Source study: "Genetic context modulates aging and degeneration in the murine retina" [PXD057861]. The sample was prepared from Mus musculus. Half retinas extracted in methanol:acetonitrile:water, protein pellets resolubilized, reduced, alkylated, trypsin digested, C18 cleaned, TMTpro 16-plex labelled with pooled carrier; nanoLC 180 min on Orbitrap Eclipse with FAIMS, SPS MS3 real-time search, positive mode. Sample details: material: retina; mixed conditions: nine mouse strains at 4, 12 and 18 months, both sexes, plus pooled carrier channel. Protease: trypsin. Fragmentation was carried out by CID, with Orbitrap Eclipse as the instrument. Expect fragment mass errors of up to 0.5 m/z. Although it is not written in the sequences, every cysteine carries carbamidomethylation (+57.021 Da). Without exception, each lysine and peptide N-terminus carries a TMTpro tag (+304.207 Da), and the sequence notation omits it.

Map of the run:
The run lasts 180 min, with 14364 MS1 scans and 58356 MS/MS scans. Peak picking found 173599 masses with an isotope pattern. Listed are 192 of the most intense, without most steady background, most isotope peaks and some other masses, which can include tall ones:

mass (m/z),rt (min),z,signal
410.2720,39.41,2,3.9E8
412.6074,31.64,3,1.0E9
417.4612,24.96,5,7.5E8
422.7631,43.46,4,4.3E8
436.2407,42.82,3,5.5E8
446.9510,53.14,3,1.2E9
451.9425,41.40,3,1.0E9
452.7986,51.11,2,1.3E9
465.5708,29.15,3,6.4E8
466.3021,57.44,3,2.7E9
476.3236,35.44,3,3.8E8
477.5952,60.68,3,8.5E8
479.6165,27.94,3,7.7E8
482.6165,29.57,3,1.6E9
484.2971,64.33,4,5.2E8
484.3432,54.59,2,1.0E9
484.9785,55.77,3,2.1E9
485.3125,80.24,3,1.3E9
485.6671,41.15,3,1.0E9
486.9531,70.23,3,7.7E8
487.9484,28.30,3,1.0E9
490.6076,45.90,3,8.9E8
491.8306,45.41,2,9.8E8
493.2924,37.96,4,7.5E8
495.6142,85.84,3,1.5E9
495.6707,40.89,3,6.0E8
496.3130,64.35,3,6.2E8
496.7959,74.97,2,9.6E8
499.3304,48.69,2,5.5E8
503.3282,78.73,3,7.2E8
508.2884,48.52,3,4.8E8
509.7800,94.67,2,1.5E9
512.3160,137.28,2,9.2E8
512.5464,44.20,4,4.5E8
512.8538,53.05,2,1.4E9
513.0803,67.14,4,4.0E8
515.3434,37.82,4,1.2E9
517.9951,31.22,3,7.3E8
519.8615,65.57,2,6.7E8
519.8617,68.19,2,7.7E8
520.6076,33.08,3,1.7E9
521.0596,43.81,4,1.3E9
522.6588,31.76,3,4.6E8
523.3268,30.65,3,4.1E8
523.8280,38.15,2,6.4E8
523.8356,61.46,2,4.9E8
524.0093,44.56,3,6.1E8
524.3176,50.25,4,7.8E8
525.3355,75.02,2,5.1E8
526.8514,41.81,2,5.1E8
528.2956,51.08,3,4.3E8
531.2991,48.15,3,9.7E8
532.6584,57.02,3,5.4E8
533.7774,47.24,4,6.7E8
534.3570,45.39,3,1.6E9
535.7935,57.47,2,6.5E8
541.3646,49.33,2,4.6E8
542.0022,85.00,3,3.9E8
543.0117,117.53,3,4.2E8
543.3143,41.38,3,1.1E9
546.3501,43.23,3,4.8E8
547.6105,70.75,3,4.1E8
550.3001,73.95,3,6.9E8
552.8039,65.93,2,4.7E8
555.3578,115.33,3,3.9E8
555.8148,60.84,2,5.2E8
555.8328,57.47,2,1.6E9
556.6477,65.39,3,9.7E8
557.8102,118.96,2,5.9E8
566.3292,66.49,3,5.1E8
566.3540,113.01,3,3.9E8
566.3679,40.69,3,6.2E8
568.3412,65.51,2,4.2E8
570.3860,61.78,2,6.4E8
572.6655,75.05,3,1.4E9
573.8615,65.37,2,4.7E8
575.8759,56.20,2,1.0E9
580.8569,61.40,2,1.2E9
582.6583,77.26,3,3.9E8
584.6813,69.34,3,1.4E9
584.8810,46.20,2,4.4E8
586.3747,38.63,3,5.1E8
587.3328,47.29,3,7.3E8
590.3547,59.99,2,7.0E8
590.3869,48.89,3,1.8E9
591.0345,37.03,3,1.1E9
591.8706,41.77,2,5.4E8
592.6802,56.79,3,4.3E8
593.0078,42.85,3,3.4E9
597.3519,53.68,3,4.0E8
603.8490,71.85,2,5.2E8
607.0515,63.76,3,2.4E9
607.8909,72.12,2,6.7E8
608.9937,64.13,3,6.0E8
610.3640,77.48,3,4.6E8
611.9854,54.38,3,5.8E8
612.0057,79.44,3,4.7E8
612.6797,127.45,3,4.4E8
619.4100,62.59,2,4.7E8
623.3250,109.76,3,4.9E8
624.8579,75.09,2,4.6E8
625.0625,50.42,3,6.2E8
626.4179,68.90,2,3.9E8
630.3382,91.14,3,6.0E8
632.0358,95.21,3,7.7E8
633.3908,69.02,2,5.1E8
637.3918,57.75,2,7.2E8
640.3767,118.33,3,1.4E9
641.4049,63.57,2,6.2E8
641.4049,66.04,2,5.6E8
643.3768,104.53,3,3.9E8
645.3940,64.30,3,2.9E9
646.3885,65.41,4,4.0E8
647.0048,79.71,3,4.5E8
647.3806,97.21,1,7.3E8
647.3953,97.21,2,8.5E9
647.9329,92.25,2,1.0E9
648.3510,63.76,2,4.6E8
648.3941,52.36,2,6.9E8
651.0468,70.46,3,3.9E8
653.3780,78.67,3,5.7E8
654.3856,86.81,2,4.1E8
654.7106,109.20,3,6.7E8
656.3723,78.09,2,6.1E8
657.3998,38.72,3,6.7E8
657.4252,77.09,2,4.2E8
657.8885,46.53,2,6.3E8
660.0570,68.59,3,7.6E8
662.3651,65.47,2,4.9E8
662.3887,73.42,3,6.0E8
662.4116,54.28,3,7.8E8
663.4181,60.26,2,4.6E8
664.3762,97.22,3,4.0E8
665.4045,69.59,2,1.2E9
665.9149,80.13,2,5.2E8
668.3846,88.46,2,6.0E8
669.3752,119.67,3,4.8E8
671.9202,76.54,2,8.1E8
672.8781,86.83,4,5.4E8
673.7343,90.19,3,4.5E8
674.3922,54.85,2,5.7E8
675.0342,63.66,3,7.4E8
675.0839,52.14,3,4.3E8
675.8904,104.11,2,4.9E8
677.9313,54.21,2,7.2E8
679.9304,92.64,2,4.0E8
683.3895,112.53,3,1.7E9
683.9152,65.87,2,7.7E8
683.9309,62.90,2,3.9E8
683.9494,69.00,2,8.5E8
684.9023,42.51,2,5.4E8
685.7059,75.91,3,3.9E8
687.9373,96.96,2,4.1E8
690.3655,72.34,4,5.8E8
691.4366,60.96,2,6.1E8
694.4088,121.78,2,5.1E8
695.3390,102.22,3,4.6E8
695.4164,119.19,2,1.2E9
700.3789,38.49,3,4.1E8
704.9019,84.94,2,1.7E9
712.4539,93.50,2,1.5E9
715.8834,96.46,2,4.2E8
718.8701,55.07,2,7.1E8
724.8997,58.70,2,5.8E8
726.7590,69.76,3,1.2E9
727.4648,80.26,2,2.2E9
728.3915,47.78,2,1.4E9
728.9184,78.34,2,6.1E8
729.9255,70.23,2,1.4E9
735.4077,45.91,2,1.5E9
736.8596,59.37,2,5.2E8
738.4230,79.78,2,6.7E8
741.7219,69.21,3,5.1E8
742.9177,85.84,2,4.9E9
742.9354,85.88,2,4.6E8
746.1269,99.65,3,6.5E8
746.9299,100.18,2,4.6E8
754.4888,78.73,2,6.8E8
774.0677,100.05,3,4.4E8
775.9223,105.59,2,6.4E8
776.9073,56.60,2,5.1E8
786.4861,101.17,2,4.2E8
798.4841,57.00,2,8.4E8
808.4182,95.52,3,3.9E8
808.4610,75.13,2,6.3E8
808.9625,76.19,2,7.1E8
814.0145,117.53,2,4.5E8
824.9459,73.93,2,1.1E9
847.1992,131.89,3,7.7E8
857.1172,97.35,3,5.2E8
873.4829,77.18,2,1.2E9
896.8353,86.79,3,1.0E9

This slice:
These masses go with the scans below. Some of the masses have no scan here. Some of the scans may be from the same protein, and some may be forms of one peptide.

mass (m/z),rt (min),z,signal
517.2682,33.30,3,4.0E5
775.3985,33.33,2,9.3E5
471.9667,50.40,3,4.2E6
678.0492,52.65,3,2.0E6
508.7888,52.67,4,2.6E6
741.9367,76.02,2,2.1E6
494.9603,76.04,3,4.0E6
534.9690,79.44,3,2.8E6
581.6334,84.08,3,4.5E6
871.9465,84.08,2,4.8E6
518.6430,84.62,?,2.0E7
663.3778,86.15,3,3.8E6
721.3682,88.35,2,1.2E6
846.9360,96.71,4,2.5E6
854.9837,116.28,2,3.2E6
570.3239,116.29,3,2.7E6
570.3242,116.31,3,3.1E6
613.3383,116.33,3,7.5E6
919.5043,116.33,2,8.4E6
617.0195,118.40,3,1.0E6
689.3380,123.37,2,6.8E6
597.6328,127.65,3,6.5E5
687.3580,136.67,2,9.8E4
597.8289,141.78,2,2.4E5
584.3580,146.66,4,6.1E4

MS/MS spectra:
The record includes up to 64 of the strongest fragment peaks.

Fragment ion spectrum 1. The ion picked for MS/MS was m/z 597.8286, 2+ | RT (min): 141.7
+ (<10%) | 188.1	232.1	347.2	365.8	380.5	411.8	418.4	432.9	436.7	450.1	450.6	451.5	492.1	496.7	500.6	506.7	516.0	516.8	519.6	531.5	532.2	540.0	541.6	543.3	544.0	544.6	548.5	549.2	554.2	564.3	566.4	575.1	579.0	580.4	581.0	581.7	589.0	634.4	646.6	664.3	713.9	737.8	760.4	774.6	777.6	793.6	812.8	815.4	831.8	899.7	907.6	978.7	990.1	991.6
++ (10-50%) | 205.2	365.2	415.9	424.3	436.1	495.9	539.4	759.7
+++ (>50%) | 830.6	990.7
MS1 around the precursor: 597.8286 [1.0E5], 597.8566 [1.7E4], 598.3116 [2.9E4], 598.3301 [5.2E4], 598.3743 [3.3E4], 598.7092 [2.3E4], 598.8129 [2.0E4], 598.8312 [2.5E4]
Putative peptide: ILDIACW
Estimated probability: 99%
Source protein: Cathepsin D (Ctsd, P18242)
Peak assignments: y1-NH3 at 188.1; y1 at 205.2; y2-H2O at 347.2; y2 at 365.2; b1 at 418.4; y3 at 436.1; b2 at 531.5; precursor-H2O 2+ at 589.0; b3 at 646.6; y5 at 664.3; b4 at 759.7; b5 at 830.6; b5 isotope at 831.8; b6 at 990.7; b6 isotope at 991.6

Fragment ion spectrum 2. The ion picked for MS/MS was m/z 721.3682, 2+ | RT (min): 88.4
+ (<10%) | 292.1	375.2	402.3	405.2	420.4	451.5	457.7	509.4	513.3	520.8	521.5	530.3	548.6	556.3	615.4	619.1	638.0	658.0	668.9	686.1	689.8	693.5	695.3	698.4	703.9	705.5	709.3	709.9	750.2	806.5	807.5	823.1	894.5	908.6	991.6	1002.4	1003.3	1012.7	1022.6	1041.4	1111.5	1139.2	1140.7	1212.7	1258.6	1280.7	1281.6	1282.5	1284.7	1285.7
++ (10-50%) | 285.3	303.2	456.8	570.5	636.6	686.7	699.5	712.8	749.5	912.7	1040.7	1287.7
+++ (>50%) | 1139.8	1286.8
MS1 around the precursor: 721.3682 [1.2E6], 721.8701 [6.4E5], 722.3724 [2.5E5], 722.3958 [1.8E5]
Putative peptide: DSELYQVFH
Estimated probability: 99%
Source protein: Dihydropyrimidinase-related protein 5 (Dpysl5, Q9EQF6)
Peak assignments: y2-H2O at 285.3; y2 at 303.2; y3 at 402.3; b1 at 420.4; y4-NH3 at 513.3; y4 at 530.3; b3 at 636.6; y5 at 693.5; precursor-H2O 2+ at 712.8; b4 at 749.5; y6 at 806.5; y6 isotope at 807.5; b5-H2O at 894.5; b5 at 912.7; y8 at 1022.6; b6 at 1040.7; b7 at 1139.8; b7 isotope at 1140.7; b8 at 1286.8; b8 isotope at 1287.7

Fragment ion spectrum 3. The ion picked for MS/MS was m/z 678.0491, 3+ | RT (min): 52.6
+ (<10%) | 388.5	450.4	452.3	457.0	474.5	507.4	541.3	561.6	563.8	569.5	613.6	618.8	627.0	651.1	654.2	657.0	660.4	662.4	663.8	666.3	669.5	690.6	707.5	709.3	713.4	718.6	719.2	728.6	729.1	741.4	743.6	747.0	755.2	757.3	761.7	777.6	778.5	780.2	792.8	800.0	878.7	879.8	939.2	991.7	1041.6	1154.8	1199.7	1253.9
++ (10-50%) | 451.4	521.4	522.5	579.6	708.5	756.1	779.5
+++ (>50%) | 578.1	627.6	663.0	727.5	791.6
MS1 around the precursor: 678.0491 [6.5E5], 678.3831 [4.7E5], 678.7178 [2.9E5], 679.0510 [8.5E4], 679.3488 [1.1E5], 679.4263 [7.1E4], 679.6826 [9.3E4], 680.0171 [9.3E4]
Putative peptide: VHAENGELVAEGAK
Estimated probability: 99%
Source protein: Dihydropyrimidinase-related protein 5 (Dpysl5, Q9EQF6)
Peak assignments: y1 at 451.4; y1 isotope at 452.3; b7 2+ at 521.4; y2 at 522.5; b8 2+ at 578.1; y3 at 579.6; b9 2+ at 627.6; b10 2+ at 663.0; y4-H2O at 690.6; y4 at 708.5; y4 isotope at 709.3; b11 2+ at 727.5; b12 2+ at 756.1; y5 at 779.5; b13 2+ at 791.6; y6 at 878.7; y6 isotope at 879.8; y7 at 991.7; b7 at 1041.6; b8 at 1154.8

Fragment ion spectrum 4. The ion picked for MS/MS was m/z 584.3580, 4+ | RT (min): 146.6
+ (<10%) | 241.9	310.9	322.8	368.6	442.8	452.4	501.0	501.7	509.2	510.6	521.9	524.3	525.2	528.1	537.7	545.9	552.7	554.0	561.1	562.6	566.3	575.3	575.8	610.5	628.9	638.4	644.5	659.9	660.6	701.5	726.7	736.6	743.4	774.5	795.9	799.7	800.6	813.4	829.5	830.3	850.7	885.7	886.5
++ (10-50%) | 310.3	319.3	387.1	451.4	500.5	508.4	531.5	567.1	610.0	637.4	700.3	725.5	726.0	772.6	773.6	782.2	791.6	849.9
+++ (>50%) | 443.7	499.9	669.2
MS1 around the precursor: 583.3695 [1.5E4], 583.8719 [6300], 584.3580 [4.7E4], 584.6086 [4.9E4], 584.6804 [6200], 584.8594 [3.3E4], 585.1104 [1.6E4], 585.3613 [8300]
Putative peptide: LIIQLLDGDLSLVEGK
Estimated probability: 99%
Source protein: Interphotoreceptor matrix proteoglycan 1 (Impg1, Q8R1W8)
Peak assignments: y3 2+ at 319.3; y1 at 451.4; y1 isotope at 452.4; b6 2+ at 499.9; y2 at 508.4; y2 isotope at 509.2; b2 at 531.5; y3 at 637.4; y3 isotope at 638.4; b3 at 644.5; y10 2+ at 669.2; b10 2+ at 700.3; y11 2+ at 725.5; y4 at 736.6; b4 at 772.6; b4 isotope at 773.6; y12 2+ at 782.2; b13 2+ at 849.9; b5 at 885.7

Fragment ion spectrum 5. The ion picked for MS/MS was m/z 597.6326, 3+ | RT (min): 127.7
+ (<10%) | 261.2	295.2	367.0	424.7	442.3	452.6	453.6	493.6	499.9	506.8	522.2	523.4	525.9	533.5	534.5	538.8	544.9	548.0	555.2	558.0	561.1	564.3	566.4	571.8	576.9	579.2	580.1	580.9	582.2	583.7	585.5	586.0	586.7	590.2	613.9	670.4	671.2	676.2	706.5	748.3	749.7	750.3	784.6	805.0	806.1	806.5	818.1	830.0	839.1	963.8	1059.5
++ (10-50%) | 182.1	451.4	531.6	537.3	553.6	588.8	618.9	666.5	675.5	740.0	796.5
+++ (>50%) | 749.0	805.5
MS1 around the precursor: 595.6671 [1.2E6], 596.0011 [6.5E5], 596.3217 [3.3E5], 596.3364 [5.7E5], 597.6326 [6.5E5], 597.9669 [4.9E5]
Putative peptide: TQPTDEEMLFIY
Estimated probability: 90%
Source protein: Acyl-CoA-binding protein (Dbi, P31786)
Peak assignments: y1 at 182.1; y2 at 295.2; y3 at 442.3; b2 at 534.5; y4-H2O at 537.3; b7 2+ at 553.6; b8 2+ at 618.9; b9-H2O 2+ at 666.5; b9 2+ at 675.5; b10-H2O 2+ at 740.0; b10 2+ at 749.0; b11-H2O 2+ at 796.5; b11 2+ at 805.5; y8 at 1059.5

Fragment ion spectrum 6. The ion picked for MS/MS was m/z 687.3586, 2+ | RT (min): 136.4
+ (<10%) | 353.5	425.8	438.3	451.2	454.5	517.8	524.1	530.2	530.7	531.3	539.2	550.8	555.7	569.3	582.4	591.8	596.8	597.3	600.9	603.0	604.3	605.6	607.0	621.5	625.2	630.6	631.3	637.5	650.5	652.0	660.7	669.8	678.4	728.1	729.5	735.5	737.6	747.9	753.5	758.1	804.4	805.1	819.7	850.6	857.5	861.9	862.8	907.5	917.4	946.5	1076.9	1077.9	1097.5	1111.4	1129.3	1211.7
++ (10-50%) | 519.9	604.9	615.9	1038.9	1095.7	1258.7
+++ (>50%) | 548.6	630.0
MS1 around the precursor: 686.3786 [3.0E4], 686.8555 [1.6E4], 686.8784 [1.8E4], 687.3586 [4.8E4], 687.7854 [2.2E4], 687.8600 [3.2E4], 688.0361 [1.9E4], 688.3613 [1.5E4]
Putative peptide: FDGILGMGYP
Estimated probability: 99%
Source protein: Cathepsin D (Ctsd, P18242)
Peak assignments: a2 at 539.2; y6 at 637.5; b4 at 737.6; b5 at 850.6; b6 at 907.5; b7 at 1038.9; b8 at 1095.7; b9 at 1258.7

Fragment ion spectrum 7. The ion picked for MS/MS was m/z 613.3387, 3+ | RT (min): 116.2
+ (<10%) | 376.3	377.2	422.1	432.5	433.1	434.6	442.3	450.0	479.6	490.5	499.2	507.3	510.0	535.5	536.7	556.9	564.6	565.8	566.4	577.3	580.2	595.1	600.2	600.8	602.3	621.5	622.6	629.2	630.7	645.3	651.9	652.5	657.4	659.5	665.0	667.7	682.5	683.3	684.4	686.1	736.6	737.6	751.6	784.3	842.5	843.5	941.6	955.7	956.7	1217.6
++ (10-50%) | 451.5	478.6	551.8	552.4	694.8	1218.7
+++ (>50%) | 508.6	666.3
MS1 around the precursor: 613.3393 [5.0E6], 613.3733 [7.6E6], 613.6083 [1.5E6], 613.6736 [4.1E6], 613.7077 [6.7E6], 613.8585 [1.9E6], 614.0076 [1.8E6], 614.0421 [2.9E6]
Putative peptide: ETFCLFDIGK
Estimated probability: 99%
Source protein: Interphotoreceptor matrix proteoglycan 1 (Impg1, Q8R1W8)
Peak assignments: y1 at 451.5; b5 2+ at 478.6; y6 2+ at 499.2; y2 at 508.6; b6 2+ at 551.8; y3 at 621.5; b8 2+ at 666.3; b3 at 682.5; b9 2+ at 694.8; y4 at 736.6; b4 at 842.5; b4 isotope at 843.5; b5 at 955.7; b5 isotope at 956.7; b7 at 1217.6

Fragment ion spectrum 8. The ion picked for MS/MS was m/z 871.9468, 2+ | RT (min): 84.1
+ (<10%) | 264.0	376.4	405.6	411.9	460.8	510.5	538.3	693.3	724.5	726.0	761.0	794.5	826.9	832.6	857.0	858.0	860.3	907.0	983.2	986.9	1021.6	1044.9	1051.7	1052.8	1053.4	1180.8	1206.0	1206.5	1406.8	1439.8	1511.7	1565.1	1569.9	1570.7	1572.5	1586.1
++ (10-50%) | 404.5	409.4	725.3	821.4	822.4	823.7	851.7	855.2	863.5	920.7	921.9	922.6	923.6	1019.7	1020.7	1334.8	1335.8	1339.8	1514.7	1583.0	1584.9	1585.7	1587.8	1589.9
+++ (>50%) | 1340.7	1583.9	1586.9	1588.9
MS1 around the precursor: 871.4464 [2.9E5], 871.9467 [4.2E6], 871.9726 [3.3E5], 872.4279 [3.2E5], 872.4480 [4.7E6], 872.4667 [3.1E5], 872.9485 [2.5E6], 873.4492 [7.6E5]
Putative peptide: VCQEVVWEAYR
Estimated probability: 99%
Source protein: Interphotoreceptor matrix proteoglycan 1 (Impg1, Q8R1W8)
Peak assignments: a1 at 376.4; b1 at 404.5; b1 isotope at 405.6; y3 at 409.4; y4 at 538.3; y5 at 724.5; b4 at 821.4; b4 isotope at 822.4; y6 at 823.7; b5 at 920.7; b5 isotope at 921.9; y7 at 922.6; b6 at 1019.7; y8 at 1051.7; b8 at 1334.8; y10 at 1339.8

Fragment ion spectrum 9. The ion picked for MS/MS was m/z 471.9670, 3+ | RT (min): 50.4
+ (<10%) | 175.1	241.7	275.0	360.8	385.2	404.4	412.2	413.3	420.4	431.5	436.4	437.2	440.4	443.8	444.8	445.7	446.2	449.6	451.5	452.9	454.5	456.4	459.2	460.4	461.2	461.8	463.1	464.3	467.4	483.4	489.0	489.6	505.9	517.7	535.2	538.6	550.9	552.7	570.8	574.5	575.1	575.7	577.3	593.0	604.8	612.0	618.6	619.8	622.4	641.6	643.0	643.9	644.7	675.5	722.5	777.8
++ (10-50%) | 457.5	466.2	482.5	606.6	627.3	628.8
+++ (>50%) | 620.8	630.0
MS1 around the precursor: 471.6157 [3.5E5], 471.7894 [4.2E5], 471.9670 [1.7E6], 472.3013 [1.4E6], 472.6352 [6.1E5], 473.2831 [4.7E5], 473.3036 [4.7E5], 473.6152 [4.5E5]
Putative peptide: VIGTTRPPLR
Estimated probability: 99%
Source protein: Retinol dehydrogenase (Rdh8, D3Z6W3)
Peak assignments: y1 at 175.1; b1 at 404.4; precursor-H2O 3+ at 466.2; y4 at 482.5; y4 isotope at 483.4; b3 at 574.5; b9 2+ at 620.8; b4 at 675.5

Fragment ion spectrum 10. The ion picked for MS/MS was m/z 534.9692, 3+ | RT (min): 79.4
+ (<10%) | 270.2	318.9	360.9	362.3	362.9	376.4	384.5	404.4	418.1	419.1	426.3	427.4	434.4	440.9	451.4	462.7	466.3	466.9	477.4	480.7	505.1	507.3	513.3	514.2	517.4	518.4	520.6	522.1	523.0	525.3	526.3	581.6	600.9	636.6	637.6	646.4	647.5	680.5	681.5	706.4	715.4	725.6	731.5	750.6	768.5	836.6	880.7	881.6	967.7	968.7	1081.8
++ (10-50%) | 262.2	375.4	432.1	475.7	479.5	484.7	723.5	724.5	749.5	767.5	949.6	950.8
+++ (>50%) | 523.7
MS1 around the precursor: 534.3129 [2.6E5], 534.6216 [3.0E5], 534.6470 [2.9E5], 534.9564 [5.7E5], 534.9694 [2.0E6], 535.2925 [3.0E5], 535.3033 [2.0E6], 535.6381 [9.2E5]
Putative peptide: VEFSISLPNHR
Estimated probability: 99%
Source protein: Interphotoreceptor matrix proteoglycan 1 (Impg1, Q8R1W8)
Peak assignments: y4 2+ at 262.2; y5 2+ at 318.9; y6 2+ at 362.3; b1 at 404.4; y3 at 426.3; b5-H2O 2+ at 432.1; b5 2+ at 440.9; b6-H2O 2+ at 475.7; b6 2+ at 484.7; y5 at 636.6; b9 2+ at 646.4; b3 at 680.5; b3 isotope at 681.5; y6 at 723.5; b4-H2O at 749.5; b4-H2O isotope at 750.6; b4 at 767.5; b4 isotope at 768.5; y7 at 836.6; b5 at 880.7; b5 isotope at 881.6; b6-H2O at 949.6; b6-H2O isotope at 950.8; b6 at 967.7; b6 isotope at 968.7

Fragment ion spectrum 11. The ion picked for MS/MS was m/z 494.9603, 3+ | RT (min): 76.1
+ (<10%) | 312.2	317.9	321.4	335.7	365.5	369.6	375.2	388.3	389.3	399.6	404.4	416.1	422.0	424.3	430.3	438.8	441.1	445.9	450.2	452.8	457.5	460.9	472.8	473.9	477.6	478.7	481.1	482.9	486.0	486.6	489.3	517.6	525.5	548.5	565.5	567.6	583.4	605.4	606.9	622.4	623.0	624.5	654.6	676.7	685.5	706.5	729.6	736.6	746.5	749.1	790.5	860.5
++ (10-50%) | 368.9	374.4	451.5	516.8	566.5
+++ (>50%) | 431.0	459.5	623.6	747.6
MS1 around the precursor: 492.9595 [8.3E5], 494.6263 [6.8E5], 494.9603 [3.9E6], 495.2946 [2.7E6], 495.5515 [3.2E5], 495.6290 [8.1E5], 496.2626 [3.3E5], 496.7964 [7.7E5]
Putative peptide: IEEALGDK
Estimated probability: 99%
Source protein: Beta-enolase (Eno3, P21550)
Peak assignments: y4 2+ at 368.9; b4 2+ at 374.4; y5 2+ at 404.4; b5-H2O 2+ at 422.0; b5 2+ at 431.0; y1 at 451.5; b6 2+ at 459.5; b7 2+ at 516.8; y2-H2O at 548.5; y2 at 566.5; y2 isotope at 567.6; y3-H2O at 605.4; y3 at 623.6; y3 isotope at 624.5; b3 at 676.7; b4-H2O at 729.6; y4 at 736.6; b4 at 747.6; b5 at 860.5

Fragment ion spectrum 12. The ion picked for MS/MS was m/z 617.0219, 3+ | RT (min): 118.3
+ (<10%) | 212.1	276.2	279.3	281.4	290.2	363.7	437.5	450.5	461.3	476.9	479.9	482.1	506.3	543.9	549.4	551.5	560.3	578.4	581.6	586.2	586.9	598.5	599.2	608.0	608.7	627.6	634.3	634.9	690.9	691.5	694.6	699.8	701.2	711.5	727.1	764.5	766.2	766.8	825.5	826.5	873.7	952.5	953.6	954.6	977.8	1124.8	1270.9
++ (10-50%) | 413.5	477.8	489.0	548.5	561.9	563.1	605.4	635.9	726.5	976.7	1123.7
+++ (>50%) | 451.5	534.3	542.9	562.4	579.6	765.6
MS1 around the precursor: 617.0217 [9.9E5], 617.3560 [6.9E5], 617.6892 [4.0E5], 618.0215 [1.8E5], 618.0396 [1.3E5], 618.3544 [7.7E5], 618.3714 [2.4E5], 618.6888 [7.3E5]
Putative peptide: LFEAPNFFQK
Estimated probability: 99%
Source protein: Poly(A) polymerase alpha (Papola, Q61183)
Peak assignments: y4 2+ at 437.5; y1 at 451.5; b6-H2O 2+ at 479.9; b6 2+ at 489.0; y6 2+ at 542.9; b2-NH3 at 548.5; b2-NH3 isotope at 549.4; b7 2+ at 562.4; y7 2+ at 578.4; y2 at 579.6; b8 2+ at 635.9; b3 at 694.6; b9 2+ at 699.8; y3 at 726.5; b4 at 765.6; y4 at 873.7; b6 at 976.7; b6 isotope at 977.8; b7 at 1123.7; b7 isotope at 1124.8; b8 at 1270.9

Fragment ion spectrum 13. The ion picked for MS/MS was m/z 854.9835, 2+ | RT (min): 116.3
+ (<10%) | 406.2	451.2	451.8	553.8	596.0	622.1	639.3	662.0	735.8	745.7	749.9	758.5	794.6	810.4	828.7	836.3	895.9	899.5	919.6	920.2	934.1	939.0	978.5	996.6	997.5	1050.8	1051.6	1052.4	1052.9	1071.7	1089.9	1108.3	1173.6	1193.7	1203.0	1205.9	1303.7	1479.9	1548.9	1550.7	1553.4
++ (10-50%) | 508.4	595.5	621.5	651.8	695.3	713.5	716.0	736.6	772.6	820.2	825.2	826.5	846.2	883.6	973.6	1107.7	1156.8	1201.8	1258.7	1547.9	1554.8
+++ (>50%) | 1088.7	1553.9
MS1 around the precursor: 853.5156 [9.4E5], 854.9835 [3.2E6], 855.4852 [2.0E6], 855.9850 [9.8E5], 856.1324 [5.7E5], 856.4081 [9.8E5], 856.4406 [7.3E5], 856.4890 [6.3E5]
Against scan 7, the neutral mass is about 129.04 Da lighter. The peaks in common include scan 7's y1, y2, y3 and y4. Moved by the same mass: that scan's b4 to 713.5 (b3 here), b5 to 826.5 (b4 here), b7 to 1088.7 (b6 here).
Putative peptide: TFCLFDIGK
Estimated probability: 99%
Source protein: Interphotoreceptor matrix proteoglycan 1 (Impg1, Q8R1W8)
Peak assignments: b1 at 406.2; y1 at 451.2; y2 at 508.4; y3 at 621.5; b3-H2O at 695.3; b3 at 713.5; y4 at 736.6; b4 at 826.5; precursor-H2O 2+ at 846.2; y5 at 883.6; b5 at 973.6; y6 at 996.6; y6 isotope at 997.5; b6 at 1088.7; y7 at 1156.8; b7 at 1201.8; b8 at 1258.7; y8 at 1303.7

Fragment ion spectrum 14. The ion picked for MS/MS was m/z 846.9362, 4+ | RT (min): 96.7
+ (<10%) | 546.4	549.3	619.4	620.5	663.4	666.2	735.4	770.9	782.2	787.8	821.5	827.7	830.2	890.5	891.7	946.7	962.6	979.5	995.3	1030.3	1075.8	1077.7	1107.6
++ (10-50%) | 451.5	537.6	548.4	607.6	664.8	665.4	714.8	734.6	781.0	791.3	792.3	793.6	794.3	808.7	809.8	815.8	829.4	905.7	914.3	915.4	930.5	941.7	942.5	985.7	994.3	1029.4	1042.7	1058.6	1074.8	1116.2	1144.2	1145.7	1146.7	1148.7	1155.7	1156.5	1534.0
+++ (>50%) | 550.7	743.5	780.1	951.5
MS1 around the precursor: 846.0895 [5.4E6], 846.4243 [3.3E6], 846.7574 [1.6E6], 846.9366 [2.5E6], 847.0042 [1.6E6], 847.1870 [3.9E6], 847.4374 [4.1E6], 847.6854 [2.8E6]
Putative peptide: MTPSGYTLDQCIQTGVDNPGHPFIK
Estimated probability: 99%
Source protein: Creatine kinase S-type, mitochondrial (Ckmt2, Q6P8J7)
Peak assignments: y1 at 451.5; b2 at 537.6; y7 2+ at 550.7; y8 2+ at 607.6; y15 3+ at 663.4; y10 2+ at 714.8; b11 2+ at 780.1; y12 2+ at 793.6; y4 at 808.7; y4 isotope at 809.8; y19 3+ at 815.8; b12-H2O 2+ at 827.7; b13-H2O 2+ at 891.7; y14 2+ at 914.3; b6 at 941.7; b6 isotope at 942.5; b15 2+ at 979.5; y15 2+ at 994.3; b16 2+ at 1029.4; b7 at 1042.7; b17-H2O 2+ at 1077.7; b8 at 1155.7

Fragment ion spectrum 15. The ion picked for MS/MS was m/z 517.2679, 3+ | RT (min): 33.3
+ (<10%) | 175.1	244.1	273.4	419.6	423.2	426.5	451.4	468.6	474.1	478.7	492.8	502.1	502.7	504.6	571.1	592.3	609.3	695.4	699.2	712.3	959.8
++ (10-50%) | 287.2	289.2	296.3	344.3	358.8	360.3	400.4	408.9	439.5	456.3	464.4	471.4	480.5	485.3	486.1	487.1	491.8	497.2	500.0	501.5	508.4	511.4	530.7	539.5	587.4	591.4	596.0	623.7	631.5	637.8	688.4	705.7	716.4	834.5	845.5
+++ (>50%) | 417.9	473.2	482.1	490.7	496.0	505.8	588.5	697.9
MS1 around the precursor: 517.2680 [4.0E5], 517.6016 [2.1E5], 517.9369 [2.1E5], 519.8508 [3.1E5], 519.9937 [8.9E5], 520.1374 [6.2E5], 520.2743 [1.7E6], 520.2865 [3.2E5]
Putative peptide: NATNEQDLANR
Estimated probability: 99%
Source protein: Catenin alpha-2 (Ctnna2, Q61301)
Peak assignments: y1 at 175.1; y2 at 289.2; y6 2+ at 358.8; y3 at 360.3; b5-H2O 2+ at 408.9; b5 2+ at 417.9; y7 2+ at 423.2; y4-NH3 at 456.3; y4 at 473.2; y4 isotope at 474.1; y8 2+ at 480.5; b6 2+ at 482.1; precursor-H2O 3+ at 511.4; b7 2+ at 539.5; y5 at 588.5; b3 at 591.4; b3 isotope at 592.3; b8 2+ at 596.0; b9 2+ at 631.5; b10 2+ or b4-NH3 at 688.4; y6 at 716.4; b5 at 834.5; y7 at 845.5

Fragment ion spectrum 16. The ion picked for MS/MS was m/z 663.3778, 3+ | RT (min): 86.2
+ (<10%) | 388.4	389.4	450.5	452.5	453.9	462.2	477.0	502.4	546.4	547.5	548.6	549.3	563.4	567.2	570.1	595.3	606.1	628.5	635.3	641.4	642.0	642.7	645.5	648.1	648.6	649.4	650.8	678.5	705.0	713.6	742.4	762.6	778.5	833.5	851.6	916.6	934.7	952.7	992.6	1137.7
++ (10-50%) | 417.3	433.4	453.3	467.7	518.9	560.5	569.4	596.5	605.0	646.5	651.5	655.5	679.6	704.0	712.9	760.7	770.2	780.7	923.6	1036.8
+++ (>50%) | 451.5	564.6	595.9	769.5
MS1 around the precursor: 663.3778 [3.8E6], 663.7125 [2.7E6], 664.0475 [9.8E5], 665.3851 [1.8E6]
Putative peptide: QPETYLTATDLK
Estimated probability: 99%
Source protein: Interphotoreceptor matrix proteoglycan 1 (Impg1, Q8R1W8)
Peak assignments: b1 at 433.4; y1 at 451.5; y1 isotope at 452.5; y6 2+ at 477.0; b6 2+ at 518.9; b7-H2O 2+ at 560.5; y2 at 564.6; b7 2+ at 569.4; b8 2+ at 605.0; b9-H2O 2+ at 646.5; b9 2+ at 655.5; y3 at 679.6; b10-H2O 2+ at 704.0; b10 2+ at 712.9; b4 or b11-H2O 2+ at 760.7; y4-H2O at 762.6; b11 2+ at 769.5; y11 2+ at 778.5; y4 at 780.7; y5 at 851.6; b5 at 923.6; y6-H2O at 934.7; y6 at 952.7; b6 at 1036.8; b7 at 1137.7

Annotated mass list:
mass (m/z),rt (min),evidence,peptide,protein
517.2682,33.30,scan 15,NATNEQDLANR,Ctnna2
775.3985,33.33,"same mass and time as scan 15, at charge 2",NATNEQDLANR,Ctnna2
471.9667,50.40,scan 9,VIGTTRPPLR,Rdh8
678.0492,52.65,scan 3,VHAENGELVAEGAK,Dpysl5
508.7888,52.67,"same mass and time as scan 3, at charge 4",VHAENGELVAEGAK,Dpysl5
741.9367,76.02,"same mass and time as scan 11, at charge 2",IEEALGDK,Eno3
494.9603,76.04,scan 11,IEEALGDK,Eno3
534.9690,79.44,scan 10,VEFSISLPNHR,Impg1
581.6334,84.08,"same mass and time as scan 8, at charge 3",VCQEVVWEAYR,Impg1
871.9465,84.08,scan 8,VCQEVVWEAYR,Impg1
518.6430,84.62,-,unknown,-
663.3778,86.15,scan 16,QPETYLTATDLK,Impg1
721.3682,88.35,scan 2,DSELYQVFH,Dpysl5
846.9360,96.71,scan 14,MTPSGYTLDQCIQTGVDNPGHPFIK,Ckmt2
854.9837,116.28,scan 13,TFCLFDIGK,Impg1
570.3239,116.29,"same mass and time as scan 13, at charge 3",TFCLFDIGK,Impg1
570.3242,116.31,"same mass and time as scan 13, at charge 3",TFCLFDIGK,Impg1
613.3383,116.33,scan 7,ETFCLFDIGK,Impg1
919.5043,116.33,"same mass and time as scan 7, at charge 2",ETFCLFDIGK,Impg1
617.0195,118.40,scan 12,LFEAPNFFQK,Papola
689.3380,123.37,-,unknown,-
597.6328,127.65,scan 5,TQPTDEEMLFIY,Dbi
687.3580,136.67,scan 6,FDGILGMGYP,Ctsd
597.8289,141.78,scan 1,ILDIACW,Ctsd
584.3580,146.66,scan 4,LIIQLLDGDLSLVEGK,Impg1

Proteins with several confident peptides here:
- Scans 1 and 6: 2 peptides of Cathepsin D (Ctsd, P18242). These scans cover residues 112-118 and 193-202 of its 410 residues.
- Scans 2 and 3: 2 peptides of Dihydropyrimidinase-related protein 5 (Dpysl5, Q9EQF6). These scans cover residues 171-179 and 190-203 of its 564 residues.
- Scans 4, 7, 8, 10, 13 and 16: 6 peptides of Interphotoreceptor matrix proteoglycan 1 (Impg1, Q8R1W8). These scans cover residues 100-110, 132-141, 239-249, 347-358 and 360-375 of its 798 residues.